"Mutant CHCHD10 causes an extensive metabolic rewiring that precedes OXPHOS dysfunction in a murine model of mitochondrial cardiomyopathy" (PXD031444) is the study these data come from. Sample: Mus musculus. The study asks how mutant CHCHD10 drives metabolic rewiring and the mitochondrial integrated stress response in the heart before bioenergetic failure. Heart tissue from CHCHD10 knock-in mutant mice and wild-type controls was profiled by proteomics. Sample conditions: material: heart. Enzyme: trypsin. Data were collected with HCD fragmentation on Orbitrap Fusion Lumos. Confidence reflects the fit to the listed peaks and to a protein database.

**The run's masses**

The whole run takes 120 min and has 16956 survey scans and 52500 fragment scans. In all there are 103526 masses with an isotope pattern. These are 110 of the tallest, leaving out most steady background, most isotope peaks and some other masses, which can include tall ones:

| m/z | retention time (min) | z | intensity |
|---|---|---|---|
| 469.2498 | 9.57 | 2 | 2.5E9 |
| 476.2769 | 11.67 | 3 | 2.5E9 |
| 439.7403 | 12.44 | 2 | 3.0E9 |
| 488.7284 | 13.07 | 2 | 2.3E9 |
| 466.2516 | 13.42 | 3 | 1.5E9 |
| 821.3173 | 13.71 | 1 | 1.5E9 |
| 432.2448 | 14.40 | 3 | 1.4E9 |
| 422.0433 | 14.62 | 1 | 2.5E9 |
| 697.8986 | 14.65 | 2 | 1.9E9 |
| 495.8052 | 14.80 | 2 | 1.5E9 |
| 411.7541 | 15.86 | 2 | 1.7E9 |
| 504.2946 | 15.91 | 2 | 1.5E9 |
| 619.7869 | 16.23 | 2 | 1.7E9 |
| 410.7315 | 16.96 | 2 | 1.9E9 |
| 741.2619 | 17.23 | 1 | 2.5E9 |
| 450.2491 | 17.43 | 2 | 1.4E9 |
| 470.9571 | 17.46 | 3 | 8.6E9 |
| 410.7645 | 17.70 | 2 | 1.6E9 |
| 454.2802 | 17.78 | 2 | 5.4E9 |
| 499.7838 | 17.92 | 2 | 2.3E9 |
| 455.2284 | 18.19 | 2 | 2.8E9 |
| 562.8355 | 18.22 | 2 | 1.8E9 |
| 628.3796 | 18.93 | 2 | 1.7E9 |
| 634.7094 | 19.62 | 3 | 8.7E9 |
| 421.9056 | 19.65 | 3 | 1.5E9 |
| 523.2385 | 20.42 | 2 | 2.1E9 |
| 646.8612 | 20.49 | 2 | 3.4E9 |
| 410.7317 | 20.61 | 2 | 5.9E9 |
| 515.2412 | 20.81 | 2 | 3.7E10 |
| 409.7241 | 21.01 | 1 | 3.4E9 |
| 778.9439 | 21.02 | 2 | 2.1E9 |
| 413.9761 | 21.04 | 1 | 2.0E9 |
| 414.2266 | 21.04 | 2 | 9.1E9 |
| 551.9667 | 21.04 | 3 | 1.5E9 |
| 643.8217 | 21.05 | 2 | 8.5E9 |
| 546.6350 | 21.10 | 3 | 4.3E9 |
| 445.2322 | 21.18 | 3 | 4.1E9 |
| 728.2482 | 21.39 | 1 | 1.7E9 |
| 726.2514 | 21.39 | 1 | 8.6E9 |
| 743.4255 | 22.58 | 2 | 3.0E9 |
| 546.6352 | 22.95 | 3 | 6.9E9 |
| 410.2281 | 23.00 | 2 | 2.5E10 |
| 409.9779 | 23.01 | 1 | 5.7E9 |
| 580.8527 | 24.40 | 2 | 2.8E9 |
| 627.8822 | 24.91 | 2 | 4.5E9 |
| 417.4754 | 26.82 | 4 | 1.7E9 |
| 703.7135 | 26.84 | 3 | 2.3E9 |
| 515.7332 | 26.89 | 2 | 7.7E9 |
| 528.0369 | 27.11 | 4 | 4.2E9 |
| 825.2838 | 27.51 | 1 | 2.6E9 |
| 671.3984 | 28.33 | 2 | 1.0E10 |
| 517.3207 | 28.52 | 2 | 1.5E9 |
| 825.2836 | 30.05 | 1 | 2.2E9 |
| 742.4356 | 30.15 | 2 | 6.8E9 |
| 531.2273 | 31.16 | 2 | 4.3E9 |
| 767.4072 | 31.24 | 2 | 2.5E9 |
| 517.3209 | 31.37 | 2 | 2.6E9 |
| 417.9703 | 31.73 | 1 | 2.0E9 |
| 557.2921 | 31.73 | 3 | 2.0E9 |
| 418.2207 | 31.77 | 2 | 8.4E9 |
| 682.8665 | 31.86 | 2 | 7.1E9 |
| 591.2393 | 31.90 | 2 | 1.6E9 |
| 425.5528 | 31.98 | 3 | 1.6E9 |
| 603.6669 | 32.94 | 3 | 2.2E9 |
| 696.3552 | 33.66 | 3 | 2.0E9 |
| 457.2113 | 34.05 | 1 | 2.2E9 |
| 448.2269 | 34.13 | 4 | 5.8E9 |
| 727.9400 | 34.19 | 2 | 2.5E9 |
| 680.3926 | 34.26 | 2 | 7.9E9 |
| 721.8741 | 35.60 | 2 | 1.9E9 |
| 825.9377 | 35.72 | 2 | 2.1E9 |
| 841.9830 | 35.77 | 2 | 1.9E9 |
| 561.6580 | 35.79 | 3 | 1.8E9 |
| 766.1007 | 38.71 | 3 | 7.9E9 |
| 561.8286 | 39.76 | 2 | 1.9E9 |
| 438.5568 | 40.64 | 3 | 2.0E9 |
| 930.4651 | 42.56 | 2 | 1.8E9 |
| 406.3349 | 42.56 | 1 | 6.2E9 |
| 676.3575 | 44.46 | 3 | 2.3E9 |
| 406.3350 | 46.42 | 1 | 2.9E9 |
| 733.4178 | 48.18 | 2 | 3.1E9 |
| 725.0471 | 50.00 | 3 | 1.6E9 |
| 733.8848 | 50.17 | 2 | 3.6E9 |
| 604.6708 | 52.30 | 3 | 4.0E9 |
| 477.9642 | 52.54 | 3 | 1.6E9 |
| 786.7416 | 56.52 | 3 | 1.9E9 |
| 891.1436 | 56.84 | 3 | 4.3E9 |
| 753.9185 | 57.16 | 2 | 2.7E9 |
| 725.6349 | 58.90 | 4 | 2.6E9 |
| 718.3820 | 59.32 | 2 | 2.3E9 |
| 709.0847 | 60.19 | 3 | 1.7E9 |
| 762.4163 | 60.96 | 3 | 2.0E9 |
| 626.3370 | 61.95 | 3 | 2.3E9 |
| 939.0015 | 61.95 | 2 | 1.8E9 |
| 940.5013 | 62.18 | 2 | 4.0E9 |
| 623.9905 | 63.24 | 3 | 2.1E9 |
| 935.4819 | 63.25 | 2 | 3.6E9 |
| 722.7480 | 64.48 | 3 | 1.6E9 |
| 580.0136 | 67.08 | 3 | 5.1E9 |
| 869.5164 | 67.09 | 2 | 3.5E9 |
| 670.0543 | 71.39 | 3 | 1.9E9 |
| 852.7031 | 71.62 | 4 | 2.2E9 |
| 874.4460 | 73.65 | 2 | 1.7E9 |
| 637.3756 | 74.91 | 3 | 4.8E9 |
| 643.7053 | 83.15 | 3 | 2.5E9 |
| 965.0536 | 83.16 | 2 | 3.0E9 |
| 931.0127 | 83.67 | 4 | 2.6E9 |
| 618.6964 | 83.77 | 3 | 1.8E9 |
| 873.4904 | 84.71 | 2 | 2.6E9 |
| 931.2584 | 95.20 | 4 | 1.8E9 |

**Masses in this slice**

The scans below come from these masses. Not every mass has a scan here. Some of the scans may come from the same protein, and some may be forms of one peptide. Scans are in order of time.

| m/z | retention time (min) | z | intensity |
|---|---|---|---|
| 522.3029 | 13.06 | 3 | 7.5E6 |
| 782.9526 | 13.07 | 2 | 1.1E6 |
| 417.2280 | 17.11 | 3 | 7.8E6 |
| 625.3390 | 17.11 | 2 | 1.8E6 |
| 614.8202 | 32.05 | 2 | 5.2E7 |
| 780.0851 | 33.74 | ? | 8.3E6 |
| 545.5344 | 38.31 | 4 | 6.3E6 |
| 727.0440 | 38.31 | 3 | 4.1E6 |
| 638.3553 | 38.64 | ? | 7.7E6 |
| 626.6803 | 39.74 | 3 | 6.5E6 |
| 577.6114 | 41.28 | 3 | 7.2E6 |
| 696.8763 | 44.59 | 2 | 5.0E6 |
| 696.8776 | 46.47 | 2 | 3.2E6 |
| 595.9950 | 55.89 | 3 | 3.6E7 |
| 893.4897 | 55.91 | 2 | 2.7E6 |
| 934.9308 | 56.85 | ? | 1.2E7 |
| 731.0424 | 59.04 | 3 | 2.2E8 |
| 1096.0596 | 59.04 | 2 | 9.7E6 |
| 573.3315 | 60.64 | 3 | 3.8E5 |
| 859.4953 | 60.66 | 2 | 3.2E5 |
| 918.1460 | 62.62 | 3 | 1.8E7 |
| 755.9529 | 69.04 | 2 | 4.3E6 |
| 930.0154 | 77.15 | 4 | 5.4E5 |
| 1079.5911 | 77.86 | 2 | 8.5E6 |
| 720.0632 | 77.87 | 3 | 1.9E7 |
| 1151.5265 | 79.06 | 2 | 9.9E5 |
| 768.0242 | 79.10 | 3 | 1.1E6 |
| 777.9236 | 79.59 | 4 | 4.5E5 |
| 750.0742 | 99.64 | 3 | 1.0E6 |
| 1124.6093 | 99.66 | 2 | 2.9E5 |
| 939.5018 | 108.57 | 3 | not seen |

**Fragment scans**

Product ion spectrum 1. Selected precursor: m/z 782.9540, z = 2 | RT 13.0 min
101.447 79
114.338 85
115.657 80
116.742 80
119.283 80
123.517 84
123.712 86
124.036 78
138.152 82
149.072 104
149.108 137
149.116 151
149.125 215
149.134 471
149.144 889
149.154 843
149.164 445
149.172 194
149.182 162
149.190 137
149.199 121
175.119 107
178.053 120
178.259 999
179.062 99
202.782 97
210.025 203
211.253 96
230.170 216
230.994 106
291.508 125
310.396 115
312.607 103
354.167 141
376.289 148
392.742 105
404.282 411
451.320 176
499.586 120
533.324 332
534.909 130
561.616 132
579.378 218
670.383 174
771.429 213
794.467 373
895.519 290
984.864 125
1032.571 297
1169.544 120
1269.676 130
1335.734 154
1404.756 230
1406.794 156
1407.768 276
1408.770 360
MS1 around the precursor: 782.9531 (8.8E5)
Candidate peptides:
1. (tmtpro)-VEHTSQGAK(tmtpro) | 99%
Source protein: Glycogen phosphorylase, muscle form (Pygm, Q9WUB3)
Annotated peaks: b1 at 404.282 | y5 at 794.467 | b2 at 533.324 | y7 at 1032.571 | y6 at 895.519 | y3 at 579.378 | b4 at 771.429 | y1 at 451.320 | b3 at 670.383 | a1 at 376.289

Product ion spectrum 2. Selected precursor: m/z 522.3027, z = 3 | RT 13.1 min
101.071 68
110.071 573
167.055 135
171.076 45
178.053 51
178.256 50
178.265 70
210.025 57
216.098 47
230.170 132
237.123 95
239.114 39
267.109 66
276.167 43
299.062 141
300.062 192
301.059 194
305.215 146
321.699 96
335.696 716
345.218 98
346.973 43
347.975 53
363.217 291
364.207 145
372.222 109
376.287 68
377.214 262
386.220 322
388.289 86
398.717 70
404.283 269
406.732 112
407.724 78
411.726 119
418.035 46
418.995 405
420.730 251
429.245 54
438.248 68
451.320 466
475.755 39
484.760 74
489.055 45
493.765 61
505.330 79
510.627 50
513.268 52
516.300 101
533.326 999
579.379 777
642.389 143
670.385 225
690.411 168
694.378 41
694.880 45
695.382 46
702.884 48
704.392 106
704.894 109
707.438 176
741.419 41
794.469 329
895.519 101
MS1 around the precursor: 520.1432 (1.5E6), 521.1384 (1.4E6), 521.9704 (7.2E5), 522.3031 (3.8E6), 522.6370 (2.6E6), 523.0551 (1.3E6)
The same neutral mass as scan 1, at another charge and at about the same time. Shared peaks include that scan's b1, b2, b3, y1, y3, y5 and y6.
Candidate peptides:
1. (tmtpro)-VEHTSQGAK(tmtpro) | 99%
Source protein: Glycogen phosphorylase, muscle form (Pygm, Q9WUB3)
Annotated peaks: b2 at 533.326 | y3 at 579.379 | b3(2+) at 335.696 | imm(H) at 110.071 | y1 at 451.320 | y5 at 794.469 | b4(2+) at 386.220 | b1 at 404.283 | b4-H2O(2+) at 377.214 | b5-H2O(2+) at 420.730 | b3 at 670.385 | y4 at 707.438 | y4-NH3 at 690.411 | cleaved tag at 305.215 | a3 at 642.389 | y6 at 895.519 | p-H2O(3+) at 516.300 | a2 at 505.330 | b6-H2O(2+) at 484.760 | imm(Q) at 101.071 | a1 at 376.287 | internal-EH at 267.109 | b6(2+) at 493.765 | b7-H2O(2+) at 513.268 | internal-SQ at 216.098 | internal-HT at 239.114

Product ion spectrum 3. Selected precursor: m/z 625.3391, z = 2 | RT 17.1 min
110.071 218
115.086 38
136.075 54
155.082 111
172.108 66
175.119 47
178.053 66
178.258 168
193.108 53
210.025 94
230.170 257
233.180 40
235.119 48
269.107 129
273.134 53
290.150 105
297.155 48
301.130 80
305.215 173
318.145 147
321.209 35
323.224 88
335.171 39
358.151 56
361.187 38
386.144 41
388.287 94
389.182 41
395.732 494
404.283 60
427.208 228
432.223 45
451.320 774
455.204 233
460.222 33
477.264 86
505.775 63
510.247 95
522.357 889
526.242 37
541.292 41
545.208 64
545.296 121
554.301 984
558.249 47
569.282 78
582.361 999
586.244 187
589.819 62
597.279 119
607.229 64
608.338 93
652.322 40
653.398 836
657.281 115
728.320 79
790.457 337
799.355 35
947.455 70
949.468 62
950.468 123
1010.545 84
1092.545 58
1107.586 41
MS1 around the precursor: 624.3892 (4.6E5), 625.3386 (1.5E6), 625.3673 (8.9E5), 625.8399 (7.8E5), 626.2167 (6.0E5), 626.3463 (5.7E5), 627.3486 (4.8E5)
Candidate peptides:
1. AAPGYHMAK(tmtpro) | 99%
Source protein: Glycogen phosphorylase, muscle form (Pygm, Q9WUB3) (or a close relative)
Annotated peaks: y7(2+) at 554.301 | y2 at 522.357 | y3 at 653.398 | y1 at 451.320 | y4(2+) at 395.732 | y4 at 790.457 | internal-PGYH at 455.204 | imm(H) at 110.071 | internal-PGYHM at 586.244 | cleaved tag at 305.215 | internal-PGY at 318.145 | internal-HM at 269.107 | b6 at 597.279 | internal-PGYHMA at 657.281 | internal-PG at 155.082 | y5(2+) at 477.264 | y6 at 1010.545 | internal-YH at 301.130 | b7 at 728.320 | a6 at 569.282 | y6(2+) at 505.775 | y8(2+) at 589.819 | internal-GYH at 358.151 | imm(Y) at 136.075 | internal-YH-CO at 273.134 | b4 at 297.155 | a5 at 432.223 | internal-APGY at 389.182 | y7 at 1107.586 | a2 at 115.086 | b8 at 799.355 | b5 at 460.222

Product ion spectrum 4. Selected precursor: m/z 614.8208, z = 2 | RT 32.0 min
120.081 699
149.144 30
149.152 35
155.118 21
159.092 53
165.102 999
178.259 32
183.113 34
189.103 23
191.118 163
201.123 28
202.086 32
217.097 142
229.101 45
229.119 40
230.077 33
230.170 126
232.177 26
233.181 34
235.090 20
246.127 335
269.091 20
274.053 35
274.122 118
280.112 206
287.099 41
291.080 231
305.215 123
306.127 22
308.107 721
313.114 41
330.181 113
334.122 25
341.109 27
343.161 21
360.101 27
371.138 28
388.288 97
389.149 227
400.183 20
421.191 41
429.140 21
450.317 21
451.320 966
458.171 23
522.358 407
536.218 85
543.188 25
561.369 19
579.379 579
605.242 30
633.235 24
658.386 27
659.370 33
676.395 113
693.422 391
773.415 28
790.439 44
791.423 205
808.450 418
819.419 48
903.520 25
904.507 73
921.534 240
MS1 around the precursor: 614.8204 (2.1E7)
Candidate peptides:
1. (ac)-M(ox)AQFGGQK(tmtpro) | 95%
Source protein: Cell division cycle and apoptosis regulator protein 1 (Ccar1, Q8CH18)
Annotated peaks: y1 at 451.320 | imm(F) at 120.081 | y2 at 579.379 | y4 at 693.422 | b3 at 389.149 | cleaved tag at 305.215 | y4-NH3 at 676.395 | b4 at 536.218 | b3-H2O at 371.138 | b6-NH3 at 633.235 | y2-H2O at 561.369

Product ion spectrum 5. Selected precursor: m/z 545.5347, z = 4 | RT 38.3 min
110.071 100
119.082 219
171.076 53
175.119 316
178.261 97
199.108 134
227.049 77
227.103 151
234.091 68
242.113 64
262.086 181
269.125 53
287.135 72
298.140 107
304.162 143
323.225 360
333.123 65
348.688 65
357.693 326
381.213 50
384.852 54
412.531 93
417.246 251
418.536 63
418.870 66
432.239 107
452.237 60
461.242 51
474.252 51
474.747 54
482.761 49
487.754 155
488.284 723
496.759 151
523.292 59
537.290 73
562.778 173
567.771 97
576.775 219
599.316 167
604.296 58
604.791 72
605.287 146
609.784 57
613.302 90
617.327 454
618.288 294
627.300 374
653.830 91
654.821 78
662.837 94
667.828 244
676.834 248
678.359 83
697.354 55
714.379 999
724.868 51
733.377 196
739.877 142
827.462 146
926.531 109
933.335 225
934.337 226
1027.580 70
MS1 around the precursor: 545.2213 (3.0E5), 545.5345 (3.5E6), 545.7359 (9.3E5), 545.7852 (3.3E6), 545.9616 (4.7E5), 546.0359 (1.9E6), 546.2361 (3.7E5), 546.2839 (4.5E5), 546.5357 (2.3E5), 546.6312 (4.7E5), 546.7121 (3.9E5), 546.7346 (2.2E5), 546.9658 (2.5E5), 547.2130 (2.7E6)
Candidate peptides:
1. (tmtpro)-TC(cam)AYTNHTVLPEALER | 99%
Source protein: Glycogen phosphorylase, muscle form (Pygm, Q9WUB3) (or a close relative)
Annotated peaks: y6 at 714.379 | y4 at 488.284 | y5 at 617.327 | b8(2+) at 627.300 | y6(2+) at 357.693 | y1 at 175.119 | b8-H2O(2+) at 618.288 | y3 at 417.246 | b9(2+) at 676.834 | b9-H2O(2+) at 667.828 | b7(2+) at 576.775 | b10(2+) at 733.377 | y5-H2O at 599.316 | internal-PE at 227.103 | y7 at 827.462 | y2 at 304.162 | internal-PE-CO at 199.108 | y8 at 926.531 | internal-PEA at 298.140 | imm(H) at 110.071 | b7-H2O(2+) at 567.771 | y2-NH3 at 287.135 | y9 at 1027.580 | y6-H2O(2+) at 348.688 | y6-NH3 at 697.354 | b10-NH3(2+) at 724.868

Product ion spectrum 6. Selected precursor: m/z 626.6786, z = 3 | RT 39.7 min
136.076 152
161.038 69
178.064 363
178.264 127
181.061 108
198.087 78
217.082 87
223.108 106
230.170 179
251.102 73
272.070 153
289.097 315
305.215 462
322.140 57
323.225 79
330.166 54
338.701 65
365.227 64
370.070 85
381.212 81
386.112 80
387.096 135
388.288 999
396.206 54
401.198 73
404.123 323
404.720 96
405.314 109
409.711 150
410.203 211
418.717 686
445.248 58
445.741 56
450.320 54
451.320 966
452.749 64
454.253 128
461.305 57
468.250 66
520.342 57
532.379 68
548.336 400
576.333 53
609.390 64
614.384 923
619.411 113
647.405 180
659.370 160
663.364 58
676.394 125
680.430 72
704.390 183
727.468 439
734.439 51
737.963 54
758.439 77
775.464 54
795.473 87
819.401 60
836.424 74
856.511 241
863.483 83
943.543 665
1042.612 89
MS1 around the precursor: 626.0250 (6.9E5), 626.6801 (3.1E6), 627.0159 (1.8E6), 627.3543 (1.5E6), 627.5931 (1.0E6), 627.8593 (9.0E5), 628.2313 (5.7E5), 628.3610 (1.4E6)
Candidate peptides:
1. C(cam)QDK(tmtpro)VSELYK(tmtpro) | 90%
Source protein: Glycogen phosphorylase, muscle form (Pygm, Q9WUB3)
Annotated peaks: y1 at 451.320 | y2 at 614.384 | b4(2+) at 418.717 | y5 at 943.543 | cleaved tag at 305.215 | y3 at 727.468 | internal-DK(tmtpro) at 548.336 | b3 at 404.123 | b2 at 289.097 | y4 at 856.511 | b4-NH3(2+) at 410.203 | internal-DK(tmtpro)V at 647.405 | b2-NH3 at 272.070 | imm(Y) at 136.076 | b4-H2O(2+) at 409.711 | b3-NH3 at 387.096 | internal-QDK(tmtpro) at 676.394 | internal-K(tmtpro)VS at 619.411 | y6 at 1042.612 | internal-SE at 217.082 | y8(2+) at 795.473 | b3-H2O at 386.112 | b4 at 836.424 | internal-K(tmtpro)V at 532.379 | b5(2+) at 468.250 | b4-NH3 at 819.401 | internal-DK(tmtpro)-CO at 520.342 | y7(2+) at 737.963 | internal-QDK(tmtpro)V at 775.464 | internal-SEL at 330.166 | internal-DK(tmtpro)VS at 734.439

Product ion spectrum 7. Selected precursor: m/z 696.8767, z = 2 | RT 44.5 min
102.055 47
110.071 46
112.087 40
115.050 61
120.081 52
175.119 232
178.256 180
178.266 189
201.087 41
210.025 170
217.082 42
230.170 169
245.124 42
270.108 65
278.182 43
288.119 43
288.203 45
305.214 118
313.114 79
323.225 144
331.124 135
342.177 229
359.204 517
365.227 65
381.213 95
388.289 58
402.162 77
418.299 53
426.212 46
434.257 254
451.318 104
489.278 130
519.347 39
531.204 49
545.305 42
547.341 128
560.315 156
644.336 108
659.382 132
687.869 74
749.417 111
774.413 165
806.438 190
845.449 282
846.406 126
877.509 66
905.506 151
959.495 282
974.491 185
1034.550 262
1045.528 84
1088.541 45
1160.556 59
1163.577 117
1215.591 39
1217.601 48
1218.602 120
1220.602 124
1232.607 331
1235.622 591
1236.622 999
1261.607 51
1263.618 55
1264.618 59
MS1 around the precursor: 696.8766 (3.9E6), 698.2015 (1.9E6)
Candidate peptides:
1. (tmtpro)-EIW(ox)GVEPSR | 90%
Source protein: Glycogen phosphorylase, muscle form (Pygm, Q9WUB3)
Annotated peaks: y3 at 359.204 | y8 at 959.495 | b6 at 1034.550 | b1 at 434.257 | y1 at 175.119 | y3-NH3 at 342.177 | b4 at 806.438 | b5 at 905.506 | b2 at 547.341 | y7 at 846.406 | cleaved tag at 305.214 | b3 at 749.417 | y6 at 644.336 | p-H2O(2+) at 687.869 | a5 at 877.509 | imm(E) at 102.055 | y2-NH3 at 245.124 | imm(R-NH3) at 112.087 | a2 at 519.347

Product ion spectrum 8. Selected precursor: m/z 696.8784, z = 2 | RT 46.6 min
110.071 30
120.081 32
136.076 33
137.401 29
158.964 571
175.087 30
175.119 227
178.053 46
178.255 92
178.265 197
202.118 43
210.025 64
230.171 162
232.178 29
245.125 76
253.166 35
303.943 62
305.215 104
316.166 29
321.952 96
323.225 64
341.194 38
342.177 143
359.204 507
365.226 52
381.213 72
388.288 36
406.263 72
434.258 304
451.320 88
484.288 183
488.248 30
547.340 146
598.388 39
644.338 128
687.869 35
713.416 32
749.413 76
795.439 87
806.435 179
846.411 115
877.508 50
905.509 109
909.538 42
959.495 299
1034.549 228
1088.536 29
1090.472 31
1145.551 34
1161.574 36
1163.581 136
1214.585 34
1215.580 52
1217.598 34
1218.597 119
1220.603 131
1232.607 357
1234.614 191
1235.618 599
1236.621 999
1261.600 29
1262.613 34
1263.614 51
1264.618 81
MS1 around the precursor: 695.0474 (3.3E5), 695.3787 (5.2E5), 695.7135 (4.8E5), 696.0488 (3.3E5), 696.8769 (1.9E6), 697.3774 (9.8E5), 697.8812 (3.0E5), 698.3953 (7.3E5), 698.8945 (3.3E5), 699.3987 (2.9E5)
Same precursor as scan 7, but 2 min later. The peaks in common include that scan's b4, b5, b6, y1, y3, y6, y7 and y8.
Candidate peptides:
1. (tmtpro)-EIW(ox)GVEPSR | 90%
Source protein: Glycogen phosphorylase, muscle form (Pygm, Q9WUB3)
Annotated peaks: y3 at 359.204 | b1 at 434.258 | y8 at 959.495 | b6 at 1034.549 | y1 at 175.119 | b4 at 806.435 | b2 at 547.340 | y3-NH3 at 342.177 | y6 at 644.338 | y7 at 846.411 | b5 at 905.509 | cleaved tag at 305.215 | y2-NH3 at 245.125 | b3 at 749.413 | a1 at 406.263 | a5 at 877.508 | y3-H2O at 341.194 | p-H2O(2+) at 687.869 | y4 at 488.248

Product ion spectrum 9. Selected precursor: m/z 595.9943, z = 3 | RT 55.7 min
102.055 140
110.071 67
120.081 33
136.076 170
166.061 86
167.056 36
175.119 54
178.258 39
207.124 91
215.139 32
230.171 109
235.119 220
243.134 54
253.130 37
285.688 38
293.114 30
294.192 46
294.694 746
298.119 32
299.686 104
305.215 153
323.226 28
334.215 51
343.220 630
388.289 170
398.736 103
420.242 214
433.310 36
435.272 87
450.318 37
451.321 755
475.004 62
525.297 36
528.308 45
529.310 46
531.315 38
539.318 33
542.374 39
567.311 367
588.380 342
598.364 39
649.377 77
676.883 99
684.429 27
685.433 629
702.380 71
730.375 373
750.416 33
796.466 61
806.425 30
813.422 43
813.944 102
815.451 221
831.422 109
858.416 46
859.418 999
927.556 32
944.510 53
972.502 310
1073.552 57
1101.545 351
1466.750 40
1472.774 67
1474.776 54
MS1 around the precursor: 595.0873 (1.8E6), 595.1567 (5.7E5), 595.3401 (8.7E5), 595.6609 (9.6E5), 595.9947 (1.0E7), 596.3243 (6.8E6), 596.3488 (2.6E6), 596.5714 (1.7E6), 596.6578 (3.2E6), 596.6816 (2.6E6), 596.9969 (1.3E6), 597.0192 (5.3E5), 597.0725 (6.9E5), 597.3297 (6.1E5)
Candidate peptides:
1. (tmtpro)-DFYELEPHK(tmtpro) | 99%
Source protein: Glycogen phosphorylase, muscle form (Pygm, Q9WUB3)
Annotated peaks: b4 at 859.418 | y1 at 451.321 | y2(2+) at 294.694 | y3(2+) at 343.220 | y3 at 685.433 | b3 at 730.375 | b2 at 567.311 | b6 at 1101.545 | y2 at 588.380 | b5 at 972.502 | internal-PH at 235.119 | b1 at 420.242 | imm(Y) at 136.076 | cleaved tag at 305.215 | imm(E) at 102.055 | a4 at 831.422 | y4-H2O(2+) at 398.736 | internal-PH-CO at 207.124 | a3 at 702.380 | imm(H) at 110.071 | y4-H2O at 796.466 | a6 at 1073.552 | internal-EL at 243.134 | a5 at 944.510 | y1-H2O at 433.310 | a2 at 539.318 | imm(F) at 120.081 | y5 at 927.556 | internal-EL-CO at 215.139 | internal-YE at 293.114

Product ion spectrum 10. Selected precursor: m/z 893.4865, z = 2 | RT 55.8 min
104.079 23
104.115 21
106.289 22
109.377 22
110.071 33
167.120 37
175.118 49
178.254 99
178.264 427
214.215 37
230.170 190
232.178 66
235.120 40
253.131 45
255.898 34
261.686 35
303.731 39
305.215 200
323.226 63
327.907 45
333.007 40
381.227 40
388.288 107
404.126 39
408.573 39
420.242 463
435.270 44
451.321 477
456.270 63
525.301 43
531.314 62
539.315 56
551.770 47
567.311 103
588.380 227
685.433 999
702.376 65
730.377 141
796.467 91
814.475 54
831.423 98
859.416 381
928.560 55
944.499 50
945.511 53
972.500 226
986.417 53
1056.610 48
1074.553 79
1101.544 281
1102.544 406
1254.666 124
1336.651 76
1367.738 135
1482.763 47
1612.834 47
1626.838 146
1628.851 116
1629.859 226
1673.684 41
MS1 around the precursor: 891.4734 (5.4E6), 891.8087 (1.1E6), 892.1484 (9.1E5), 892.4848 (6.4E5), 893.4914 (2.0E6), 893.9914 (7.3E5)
Same neutral mass as scan 9, at another charge and at about the same time. Recurring here: scan 9's b2, b3, b4, b5, b6, y1, y2 and y3.
Candidate peptides:
1. (tmtpro)-DFYELEPHK(tmtpro) | 99%
Source protein: Glycogen phosphorylase, muscle form (Pygm, Q9WUB3)
Annotated peaks: y3 at 685.433 | y1 at 451.321 | b1 at 420.242 | b4 at 859.416 | b6 at 1101.544 | y2 at 588.380 | b5 at 972.500 | cleaved tag at 305.215 | b3 at 730.377 | b2 at 567.311 | a4 at 831.423 | y4-H2O at 796.467 | a3 at 702.376 | a2 at 539.315 | y4 at 814.475 | y6 at 1056.610 | internal-PH at 235.120 | imm(H) at 110.071

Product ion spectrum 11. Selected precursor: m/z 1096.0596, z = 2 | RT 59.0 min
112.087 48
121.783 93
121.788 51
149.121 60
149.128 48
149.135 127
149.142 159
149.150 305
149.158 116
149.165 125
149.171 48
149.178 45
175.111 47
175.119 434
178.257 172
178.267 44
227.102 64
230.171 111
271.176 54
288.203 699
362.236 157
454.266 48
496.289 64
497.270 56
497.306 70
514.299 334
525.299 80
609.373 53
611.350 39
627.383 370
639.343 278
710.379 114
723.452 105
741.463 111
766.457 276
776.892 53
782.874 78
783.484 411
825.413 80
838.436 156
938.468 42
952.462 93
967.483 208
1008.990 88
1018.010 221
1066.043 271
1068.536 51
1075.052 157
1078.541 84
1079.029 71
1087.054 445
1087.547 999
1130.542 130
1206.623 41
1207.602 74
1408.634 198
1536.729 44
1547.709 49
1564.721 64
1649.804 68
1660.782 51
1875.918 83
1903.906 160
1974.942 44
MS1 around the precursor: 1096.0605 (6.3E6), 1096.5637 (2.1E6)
Candidate peptides:
1. (tmtpro)-GYNAQEYYDRIPELR | 99%
Source protein: Glycogen phosphorylase, muscle form (Pygm, Q9WUB3)
Annotated peaks: p-NH3(2+) at 1087.547 | y2 at 288.203 | p-H2O(2+) at 1087.054 | y1 at 175.119 | y6 at 783.484 | y5 at 627.383 | y4 at 514.299 | b3 at 639.343 | y6-NH3 at 766.457 | b6 at 967.483 | b9 at 1408.634 | b13 at 1903.906 | b1 at 362.236 | b5 at 838.436 | b7 at 1130.542 | b4 at 710.379 | b13(2+) at 952.462 | a13 at 1875.918 | b2 at 525.299 | b10(2+) at 782.874 | y9-NH3 at 1207.602 | a2 at 497.306 | y13-NH3 at 1649.804 | y4-H2O at 496.289 | internal-PE at 227.102 | y4-NH3 at 497.270 | y2-NH3 at 271.176 | y5-H2O at 609.373 | y12(2+) at 776.892 | b11-NH3 at 1660.782 | b10-NH3 at 1547.709 | imm(R-NH3) at 112.087 | y9-H2O at 1206.623 | a3 at 611.350

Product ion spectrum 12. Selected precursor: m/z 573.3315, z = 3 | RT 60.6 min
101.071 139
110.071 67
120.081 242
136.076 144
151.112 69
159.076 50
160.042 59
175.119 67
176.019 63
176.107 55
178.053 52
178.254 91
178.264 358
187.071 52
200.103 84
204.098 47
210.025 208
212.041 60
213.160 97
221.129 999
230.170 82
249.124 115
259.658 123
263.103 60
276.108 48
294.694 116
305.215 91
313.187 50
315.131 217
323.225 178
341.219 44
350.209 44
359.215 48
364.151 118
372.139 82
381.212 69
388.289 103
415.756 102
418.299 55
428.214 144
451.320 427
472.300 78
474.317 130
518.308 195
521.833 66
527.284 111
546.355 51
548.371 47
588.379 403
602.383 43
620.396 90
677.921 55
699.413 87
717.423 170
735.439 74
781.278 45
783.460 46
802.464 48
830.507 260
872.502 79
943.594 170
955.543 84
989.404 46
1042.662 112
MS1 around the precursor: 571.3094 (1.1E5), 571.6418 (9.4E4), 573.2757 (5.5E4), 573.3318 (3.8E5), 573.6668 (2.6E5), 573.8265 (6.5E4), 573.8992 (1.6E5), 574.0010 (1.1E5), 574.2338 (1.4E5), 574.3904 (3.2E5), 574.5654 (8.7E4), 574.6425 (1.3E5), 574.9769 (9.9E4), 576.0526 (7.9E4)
Candidate peptides: not identified

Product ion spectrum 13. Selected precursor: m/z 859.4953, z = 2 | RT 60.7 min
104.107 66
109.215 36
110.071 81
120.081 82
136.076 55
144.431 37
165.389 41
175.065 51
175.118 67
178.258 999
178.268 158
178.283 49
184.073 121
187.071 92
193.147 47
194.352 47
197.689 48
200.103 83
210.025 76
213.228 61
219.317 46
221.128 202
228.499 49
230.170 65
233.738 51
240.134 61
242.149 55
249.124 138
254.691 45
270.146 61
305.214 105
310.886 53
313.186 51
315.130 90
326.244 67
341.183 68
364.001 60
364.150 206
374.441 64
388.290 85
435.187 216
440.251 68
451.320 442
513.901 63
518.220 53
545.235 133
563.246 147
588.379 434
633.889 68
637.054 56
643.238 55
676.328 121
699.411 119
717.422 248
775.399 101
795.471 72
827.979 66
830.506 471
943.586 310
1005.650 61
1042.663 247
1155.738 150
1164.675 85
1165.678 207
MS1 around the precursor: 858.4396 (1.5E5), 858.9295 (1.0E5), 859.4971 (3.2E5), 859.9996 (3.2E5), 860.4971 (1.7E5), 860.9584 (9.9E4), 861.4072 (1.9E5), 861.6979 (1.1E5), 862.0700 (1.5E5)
Candidate peptides: unknown

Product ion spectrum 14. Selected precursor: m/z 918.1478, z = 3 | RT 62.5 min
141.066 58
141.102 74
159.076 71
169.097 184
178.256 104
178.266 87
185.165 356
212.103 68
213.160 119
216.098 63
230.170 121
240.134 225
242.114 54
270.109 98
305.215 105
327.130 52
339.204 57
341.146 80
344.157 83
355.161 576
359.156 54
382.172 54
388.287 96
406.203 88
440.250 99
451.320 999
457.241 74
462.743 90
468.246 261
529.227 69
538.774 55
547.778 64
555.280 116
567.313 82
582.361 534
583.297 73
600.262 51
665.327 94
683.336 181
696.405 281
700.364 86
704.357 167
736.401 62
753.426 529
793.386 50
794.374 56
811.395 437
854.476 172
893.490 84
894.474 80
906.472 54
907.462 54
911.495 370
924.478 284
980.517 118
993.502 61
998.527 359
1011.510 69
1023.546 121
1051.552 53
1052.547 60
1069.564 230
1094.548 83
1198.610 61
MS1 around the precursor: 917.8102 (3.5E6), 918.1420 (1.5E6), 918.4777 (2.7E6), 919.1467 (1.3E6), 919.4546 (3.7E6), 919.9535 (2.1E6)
Candidate peptides:
1. VIPAADLSEQISTAGTEASGTGNMK(tmtpro) | 90%
Source protein: Glycogen phosphorylase, muscle form (Pygm, Q9WUB3)
Annotated peaks: y1 at 451.320 | internal-PAAD at 355.161 | y2 at 582.361 | y4 at 753.426 | y6 at 911.495 | y7 at 998.527 | a2 at 185.165 | y3 at 696.405 | internal-PAADL at 468.246 | y8 at 1069.564 | internal-PAA at 240.134 | internal-PA at 169.097 | y5 at 854.476 | b2 at 213.160 | y7-H2O at 980.517 | internal-PAADLS at 555.280 | cleaved tag at 305.215 | y6-H2O at 893.490 | b6 at 567.313 | y6-NH3 at 894.474 | internal-PA-CO at 141.102 | internal-GT at 159.076 | internal-ASG at 216.098 | y4-NH3 at 736.401 | y17(2+) at 993.502 | y9 at 1198.610 | y8-NH3 at 1052.547 | internal-GT-H2O at 141.066 | internal-AGTE at 359.156 | y8-H2O at 1051.552

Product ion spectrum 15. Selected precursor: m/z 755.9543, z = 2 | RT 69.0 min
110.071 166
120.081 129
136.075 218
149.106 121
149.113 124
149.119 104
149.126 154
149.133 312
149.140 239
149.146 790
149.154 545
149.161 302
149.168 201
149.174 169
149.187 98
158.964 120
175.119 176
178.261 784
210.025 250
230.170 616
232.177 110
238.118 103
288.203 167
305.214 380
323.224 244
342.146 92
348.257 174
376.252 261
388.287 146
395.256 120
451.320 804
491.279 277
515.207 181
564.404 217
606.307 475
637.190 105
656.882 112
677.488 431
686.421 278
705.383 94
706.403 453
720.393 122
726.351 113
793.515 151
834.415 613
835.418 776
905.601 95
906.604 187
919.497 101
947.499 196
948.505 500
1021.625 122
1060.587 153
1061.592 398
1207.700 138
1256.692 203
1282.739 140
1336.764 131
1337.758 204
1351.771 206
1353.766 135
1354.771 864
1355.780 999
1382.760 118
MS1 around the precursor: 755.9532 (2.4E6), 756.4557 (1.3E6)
Candidate peptides:
1. (tmtpro)-ADDLDLLK(tmtpro) | 98%
Source protein: Scavenger receptor cysteine-rich type 1 protein M130 (Cd163, Q2VLH6)
Annotated peaks: y1 at 451.320 | b5 at 834.415 | b3 at 606.307 | y3 at 677.488 | cleaved tag at 305.214 | b2 at 491.279 | b1 at 376.252 | y2 at 564.404 | b6 at 947.499 | a1 at 348.257 | b7 at 1060.587 | y5 at 905.601

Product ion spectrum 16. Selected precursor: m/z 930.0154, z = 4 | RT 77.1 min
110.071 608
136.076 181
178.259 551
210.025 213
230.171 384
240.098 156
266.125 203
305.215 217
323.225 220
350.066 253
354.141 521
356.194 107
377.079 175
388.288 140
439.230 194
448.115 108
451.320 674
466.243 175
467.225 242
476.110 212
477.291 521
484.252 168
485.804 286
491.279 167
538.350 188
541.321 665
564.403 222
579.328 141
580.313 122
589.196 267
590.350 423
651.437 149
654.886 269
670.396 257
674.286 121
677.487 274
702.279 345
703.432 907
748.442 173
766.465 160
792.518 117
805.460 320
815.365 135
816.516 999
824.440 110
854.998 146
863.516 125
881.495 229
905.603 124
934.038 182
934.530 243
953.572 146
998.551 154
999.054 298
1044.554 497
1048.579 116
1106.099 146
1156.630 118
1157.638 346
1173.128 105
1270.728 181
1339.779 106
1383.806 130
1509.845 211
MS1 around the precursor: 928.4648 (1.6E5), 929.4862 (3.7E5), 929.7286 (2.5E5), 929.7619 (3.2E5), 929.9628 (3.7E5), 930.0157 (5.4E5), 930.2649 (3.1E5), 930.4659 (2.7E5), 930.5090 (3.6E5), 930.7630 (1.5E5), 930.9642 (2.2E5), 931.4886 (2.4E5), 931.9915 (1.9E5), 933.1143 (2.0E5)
Candidate peptides:
1. (tmtpro)-GEVLIHQVQYQEM(ox)DSK(tmtpro)ADDLDLLK(tmtpro) as its M+1 isotope | 90%
Source protein: Scavenger receptor cysteine-rich type 1 protein M130 (Cd163, Q2VLH6)
Annotated peaks: b5 at 816.516 | b4 at 703.432 | y1 at 451.320 | b7(2+) at 541.321 | imm(H) at 110.071 | b6(2+) at 477.291 | b3 at 590.350 | y3 at 677.487 | b9(2+) at 654.886 | y2 at 564.403 | cleaved tag at 305.215 | imm(Y) at 136.076 | b2 at 491.279 | b6 at 953.572 | y10-NH3(2+) at 854.998 | y10(2+) at 863.516 | y5 at 905.603 | y4 at 792.518 | internal-QVQ at 356.194

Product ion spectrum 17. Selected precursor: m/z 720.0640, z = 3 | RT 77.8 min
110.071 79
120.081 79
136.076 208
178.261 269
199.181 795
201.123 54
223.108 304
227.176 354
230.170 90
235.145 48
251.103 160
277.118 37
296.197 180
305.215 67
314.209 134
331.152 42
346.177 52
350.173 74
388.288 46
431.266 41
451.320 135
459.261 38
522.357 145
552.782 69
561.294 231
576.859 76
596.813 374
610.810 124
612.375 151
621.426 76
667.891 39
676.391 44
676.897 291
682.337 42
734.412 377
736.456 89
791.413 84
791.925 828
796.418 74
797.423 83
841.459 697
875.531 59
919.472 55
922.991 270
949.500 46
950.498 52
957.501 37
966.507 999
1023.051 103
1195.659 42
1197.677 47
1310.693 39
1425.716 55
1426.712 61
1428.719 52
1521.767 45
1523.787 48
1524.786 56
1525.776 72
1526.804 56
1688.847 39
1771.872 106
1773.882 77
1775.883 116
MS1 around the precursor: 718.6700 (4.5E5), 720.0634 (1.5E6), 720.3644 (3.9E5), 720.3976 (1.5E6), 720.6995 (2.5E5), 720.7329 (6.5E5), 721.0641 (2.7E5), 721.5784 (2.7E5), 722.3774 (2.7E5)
Candidate peptides:
1. LLSYVDDEAFIRDVAK(tmtpro) | 99%
Source protein: Glycogen phosphorylase, muscle form (Pygm, Q9WUB3)
Annotated peaks: y14(2+) at 966.507 | y11(2+) at 791.925 | a2 at 199.181 | y12(2+) at 841.459 | y10(2+) at 734.412 | b2 at 227.176 | internal-SY-CO at 223.108 | y9(2+) at 676.897 | y13(2+) at 922.991 | imm(Y) at 136.076 | b3-H2O at 296.197 | internal-SY at 251.103 | y8(2+) at 612.375 | y2 at 522.357 | y1 at 451.320 | b3 at 314.209 | y15(2+) at 1023.051 | y4 at 736.456 | imm(F) at 120.081 | y3 at 621.426 | y7(2+) at 576.859 | internal-SYV at 350.173 | cleaved tag at 305.215 | y5-NH3 at 875.531 | internal-LS at 201.123 | y9-H2O(2+) at 667.891 | b4-H2O at 459.261 | y14-H2O(2+) at 957.501

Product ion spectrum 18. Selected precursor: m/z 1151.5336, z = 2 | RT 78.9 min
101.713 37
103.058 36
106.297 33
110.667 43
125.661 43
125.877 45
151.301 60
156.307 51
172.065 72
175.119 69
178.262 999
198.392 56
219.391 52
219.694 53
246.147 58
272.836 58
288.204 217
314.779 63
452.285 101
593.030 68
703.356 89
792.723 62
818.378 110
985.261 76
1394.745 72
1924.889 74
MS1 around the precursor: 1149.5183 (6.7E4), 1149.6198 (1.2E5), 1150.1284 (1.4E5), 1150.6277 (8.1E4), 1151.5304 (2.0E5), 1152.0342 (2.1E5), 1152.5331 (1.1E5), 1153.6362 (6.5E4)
Candidate peptides:
1. (tmtpro)-FQGEWGTVC(cam)DDNWDLR | 90%
Source protein: Scavenger receptor cysteine-rich type 1 protein M130 (Cd163, Q2VLH6)
Annotated peaks: y2 at 288.204 | y6 at 818.378 | b1 at 452.285 | y5 at 703.356 | y1 at 175.119

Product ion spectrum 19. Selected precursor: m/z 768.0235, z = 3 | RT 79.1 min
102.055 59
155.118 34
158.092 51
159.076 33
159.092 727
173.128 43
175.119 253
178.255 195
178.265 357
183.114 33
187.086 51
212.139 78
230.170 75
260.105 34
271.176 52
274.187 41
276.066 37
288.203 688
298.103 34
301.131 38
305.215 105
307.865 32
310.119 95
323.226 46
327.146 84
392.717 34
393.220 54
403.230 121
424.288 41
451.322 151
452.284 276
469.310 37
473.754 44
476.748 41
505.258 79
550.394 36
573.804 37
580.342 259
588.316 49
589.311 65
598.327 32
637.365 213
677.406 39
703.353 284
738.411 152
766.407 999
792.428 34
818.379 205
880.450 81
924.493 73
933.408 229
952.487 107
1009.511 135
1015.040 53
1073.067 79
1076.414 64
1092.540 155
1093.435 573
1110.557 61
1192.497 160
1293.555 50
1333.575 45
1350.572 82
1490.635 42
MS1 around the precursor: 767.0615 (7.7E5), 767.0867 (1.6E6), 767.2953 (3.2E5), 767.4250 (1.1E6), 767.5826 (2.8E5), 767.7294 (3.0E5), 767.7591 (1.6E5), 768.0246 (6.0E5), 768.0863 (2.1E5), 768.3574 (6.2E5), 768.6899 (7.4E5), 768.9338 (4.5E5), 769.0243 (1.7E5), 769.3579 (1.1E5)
The same neutral mass as scan 18, at another charge and at about the same time. Shared peaks include that scan's b1, y1, y2, y5 and y6.
Candidate peptides:
1. (tmtpro)-FQGEWGTVC(cam)DDNWDLR | 99%
Source protein: Scavenger receptor cysteine-rich type 1 protein M130 (Cd163, Q2VLH6)
Annotated peaks: b4 at 766.407 | imm(W) at 159.092 | y2 at 288.203 | y8 at 1093.435 | y5 at 703.353 | b1 at 452.284 | b2 at 580.342 | y1 at 175.119 | y7 at 933.408 | b3 at 637.365 | y6 at 818.379 | y9 at 1192.497 | b7-H2O at 1092.540 | a4 at 738.411 | b6 at 1009.511 | y3 at 403.230 | b5 at 952.487 | cleaved tag at 305.215 | y11 at 1350.572 | a5 at 924.493 | y4 at 589.311 | y8-NH3 at 1076.414 | b7 at 1110.557 | imm(E) at 102.055 | y2-NH3 at 271.176 | y1-NH3 at 158.092 | y10 at 1293.555 | a1 at 424.288 | internal-NW at 301.131 | internal-C(cam)D at 276.066 | internal-VC(cam) at 260.105 | internal-GT at 159.076

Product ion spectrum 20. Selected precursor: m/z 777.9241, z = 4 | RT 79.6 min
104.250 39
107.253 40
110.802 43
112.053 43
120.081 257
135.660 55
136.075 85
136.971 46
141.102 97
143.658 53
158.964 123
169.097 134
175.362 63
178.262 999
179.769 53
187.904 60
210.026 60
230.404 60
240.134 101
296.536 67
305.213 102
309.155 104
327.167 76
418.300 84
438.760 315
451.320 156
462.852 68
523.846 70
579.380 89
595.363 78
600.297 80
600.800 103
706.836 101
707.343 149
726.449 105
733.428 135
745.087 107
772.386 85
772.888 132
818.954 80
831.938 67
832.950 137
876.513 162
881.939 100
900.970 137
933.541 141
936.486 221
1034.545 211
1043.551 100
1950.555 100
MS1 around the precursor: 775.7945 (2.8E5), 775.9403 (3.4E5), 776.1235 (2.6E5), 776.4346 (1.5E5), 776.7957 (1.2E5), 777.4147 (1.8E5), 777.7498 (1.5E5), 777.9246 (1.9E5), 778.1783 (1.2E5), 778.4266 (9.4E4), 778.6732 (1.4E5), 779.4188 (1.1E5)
Candidate peptides:
1. (tmtpro)-LPEQELSRADEVEALTFPPSSGK(tmtpro) | 90%
Source protein: Striatin (Strn, O55106)
Annotated peaks: y6(2+) at 438.760 | imm(F) at 120.081 | b14(2+) at 936.486 | b16-H2O(2+) at 1034.545 | y6 at 876.513 | y1 at 451.320 | b13(2+) at 900.970 | cleaved tag at 305.213 | b16(2+) at 1043.551 | b1 at 418.300

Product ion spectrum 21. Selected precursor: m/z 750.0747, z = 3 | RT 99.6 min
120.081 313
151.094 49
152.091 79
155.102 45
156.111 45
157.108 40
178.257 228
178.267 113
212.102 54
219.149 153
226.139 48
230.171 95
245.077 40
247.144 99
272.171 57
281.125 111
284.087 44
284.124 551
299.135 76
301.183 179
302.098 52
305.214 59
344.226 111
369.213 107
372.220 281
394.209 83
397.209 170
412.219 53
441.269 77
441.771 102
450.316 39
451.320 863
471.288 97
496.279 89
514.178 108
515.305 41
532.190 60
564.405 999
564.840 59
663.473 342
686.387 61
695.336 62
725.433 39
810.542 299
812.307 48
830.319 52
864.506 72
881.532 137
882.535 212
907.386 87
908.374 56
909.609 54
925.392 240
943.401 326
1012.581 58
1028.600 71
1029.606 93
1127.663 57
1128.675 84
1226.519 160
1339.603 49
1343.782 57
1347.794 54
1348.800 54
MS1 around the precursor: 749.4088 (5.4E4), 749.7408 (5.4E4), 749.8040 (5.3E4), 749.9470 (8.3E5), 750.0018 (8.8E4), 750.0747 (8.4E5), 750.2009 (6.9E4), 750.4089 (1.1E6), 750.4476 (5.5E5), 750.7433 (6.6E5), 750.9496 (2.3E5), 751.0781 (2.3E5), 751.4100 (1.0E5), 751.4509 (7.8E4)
Candidate peptides:
1. EGDETPNSIPADIVFVIK(tmtpro) | 99%
Source protein: DnaJ homolog subfamily B member 4 (Dnajb4, Q9D832)
Annotated peaks: y2 at 564.405 | y1 at 451.320 | internal-PAD at 284.124 | y3 at 663.473 | b9 at 943.401 | imm(F) at 120.081 | y4 at 810.542 | b9-H2O at 925.392 | internal-IPAD at 397.209 | b12 at 1226.519 | internal-VF-CO at 219.149 | internal-PNS-H2O at 281.125 | b5-H2O at 514.178 | internal-SIPA at 369.213 | internal-VF at 247.144 | internal-PADIV at 496.279 | internal-PNS at 299.135 | b5 at 532.190 | cleaved tag at 305.214 | y5 at 909.609 | internal-PN at 212.102 | internal-PNSI at 412.219 | b3 at 302.098 | b8 at 830.319 | b13 at 1339.603 | b8-H2O at 812.307 | b3-H2O at 284.087 | internal-DE at 245.077

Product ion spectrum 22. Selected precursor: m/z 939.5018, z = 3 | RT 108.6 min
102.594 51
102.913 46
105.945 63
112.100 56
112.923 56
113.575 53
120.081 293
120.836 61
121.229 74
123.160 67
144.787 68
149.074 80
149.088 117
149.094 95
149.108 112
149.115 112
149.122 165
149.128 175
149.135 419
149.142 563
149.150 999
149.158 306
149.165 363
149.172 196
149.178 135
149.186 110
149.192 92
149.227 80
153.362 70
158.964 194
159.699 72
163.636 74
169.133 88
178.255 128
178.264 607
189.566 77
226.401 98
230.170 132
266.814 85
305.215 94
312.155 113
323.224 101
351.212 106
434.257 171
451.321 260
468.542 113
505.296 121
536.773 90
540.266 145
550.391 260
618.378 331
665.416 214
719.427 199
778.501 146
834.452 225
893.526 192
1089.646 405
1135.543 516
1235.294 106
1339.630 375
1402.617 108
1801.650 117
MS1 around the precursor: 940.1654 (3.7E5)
Candidate peptides:
1. (tmtpro)-EALTDADDFGLQFPVDLDVK(tmtpro) | 99%
Source protein: Phospholipid scramblase 3 (Plscr3, Q9JIZ9)
Annotated peaks: b8 at 1135.543 | y7 at 1089.646 | b10 at 1339.630 | b3 at 618.378 | imm(F) at 120.081 | y2 at 550.391 | y1 at 451.321 | b5 at 834.452 | y3 at 665.416 | b4 at 719.427 | y5 at 893.526 | b1 at 434.257 | y4 at 778.501 | internal-PVDLD at 540.266 | b2 at 505.296 | internal-PVD at 312.155 | cleaved tag at 305.215

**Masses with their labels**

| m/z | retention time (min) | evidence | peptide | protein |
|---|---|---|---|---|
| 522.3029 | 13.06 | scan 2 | (tmtpro)-VEHTSQGAK(tmtpro) | Pygm |
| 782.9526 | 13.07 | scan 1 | (tmtpro)-VEHTSQGAK(tmtpro) | Pygm |
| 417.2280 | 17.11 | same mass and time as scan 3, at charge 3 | AAPGYHMAK(tmtpro) | Pygm (or a close relative) |
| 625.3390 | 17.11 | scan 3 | AAPGYHMAK(tmtpro) | Pygm (or a close relative) |
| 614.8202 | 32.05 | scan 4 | (ac)-M(ox)AQFGGQK(tmtpro) | Ccar1 |
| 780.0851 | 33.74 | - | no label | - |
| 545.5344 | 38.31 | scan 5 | (tmtpro)-TC(cam)AYTNHTVLPEALER | Pygm (or a close relative) |
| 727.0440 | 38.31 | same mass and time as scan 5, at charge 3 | (tmtpro)-TC(cam)AYTNHTVLPEALER | Pygm (or a close relative) |
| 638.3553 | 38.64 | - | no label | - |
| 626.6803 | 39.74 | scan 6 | C(cam)QDK(tmtpro)VSELYK(tmtpro) | Pygm |
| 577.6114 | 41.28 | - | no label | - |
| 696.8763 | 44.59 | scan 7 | (tmtpro)-EIW(ox)GVEPSR | Pygm |
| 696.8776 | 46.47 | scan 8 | (tmtpro)-EIW(ox)GVEPSR | Pygm |
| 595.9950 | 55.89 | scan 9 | (tmtpro)-DFYELEPHK(tmtpro) | Pygm |
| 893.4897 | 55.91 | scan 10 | (tmtpro)-DFYELEPHK(tmtpro) | Pygm |
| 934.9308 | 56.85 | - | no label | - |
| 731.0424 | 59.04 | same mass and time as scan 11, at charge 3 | (tmtpro)-GYNAQEYYDRIPELR | Pygm |
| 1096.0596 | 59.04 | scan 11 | (tmtpro)-GYNAQEYYDRIPELR | Pygm |
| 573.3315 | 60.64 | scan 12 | no label | - |
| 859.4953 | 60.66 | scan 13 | no label | - |
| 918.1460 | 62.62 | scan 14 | VIPAADLSEQISTAGTEASGTGNMK(tmtpro) | Pygm |
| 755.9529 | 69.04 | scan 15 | (tmtpro)-ADDLDLLK(tmtpro) | Cd163 |
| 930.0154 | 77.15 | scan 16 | (tmtpro)-GEVLIHQVQYQEM(ox)DSK(tmtpro)ADDLDLLK(tmtpro) as its M+1 isotope | Cd163 |
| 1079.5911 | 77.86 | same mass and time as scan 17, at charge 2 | LLSYVDDEAFIRDVAK(tmtpro) | Pygm |
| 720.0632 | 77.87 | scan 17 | LLSYVDDEAFIRDVAK(tmtpro) | Pygm |
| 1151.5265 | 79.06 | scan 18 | (tmtpro)-FQGEWGTVC(cam)DDNWDLR | Cd163 |
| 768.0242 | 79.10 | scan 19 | (tmtpro)-FQGEWGTVC(cam)DDNWDLR | Cd163 |
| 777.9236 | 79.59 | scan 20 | (tmtpro)-LPEQELSRADEVEALTFPPSSGK(tmtpro) | Strn |
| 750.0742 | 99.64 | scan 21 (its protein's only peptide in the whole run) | EGDETPNSIPADIVFVIK(tmtpro) | Dnajb4 (rests on one peptide) |
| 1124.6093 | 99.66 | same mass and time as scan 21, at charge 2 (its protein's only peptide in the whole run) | EGDETPNSIPADIVFVIK(tmtpro) | Dnajb4 (rests on one peptide) |
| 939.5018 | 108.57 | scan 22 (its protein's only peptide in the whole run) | (tmtpro)-EALTDADDFGLQFPVDLDVK(tmtpro) | Plscr3 (rests on one peptide) |

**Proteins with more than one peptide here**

- Scans 1, 2, 3, 5, 6, 7, 8, 9, 10, 11, 14 and 17: 9 peptides of Glycogen phosphorylase, muscle form (Pygm, Q9WUB3). These scans cover residues 207-215, 372-387, 471-479, 522-537, 610-618, 657-681, 726-740, 784-793 and 824-832 of its 842 residues. 2 of the peptides could also come from a close relative.
- Scans 15, 16, 18 and 19: 3 peptides of Scavenger receptor cysteine-rich type 1 protein M130 (Cd163, Q2VLH6). These scans cover residues 282-297 and 1082-1105 of its 1121 residues.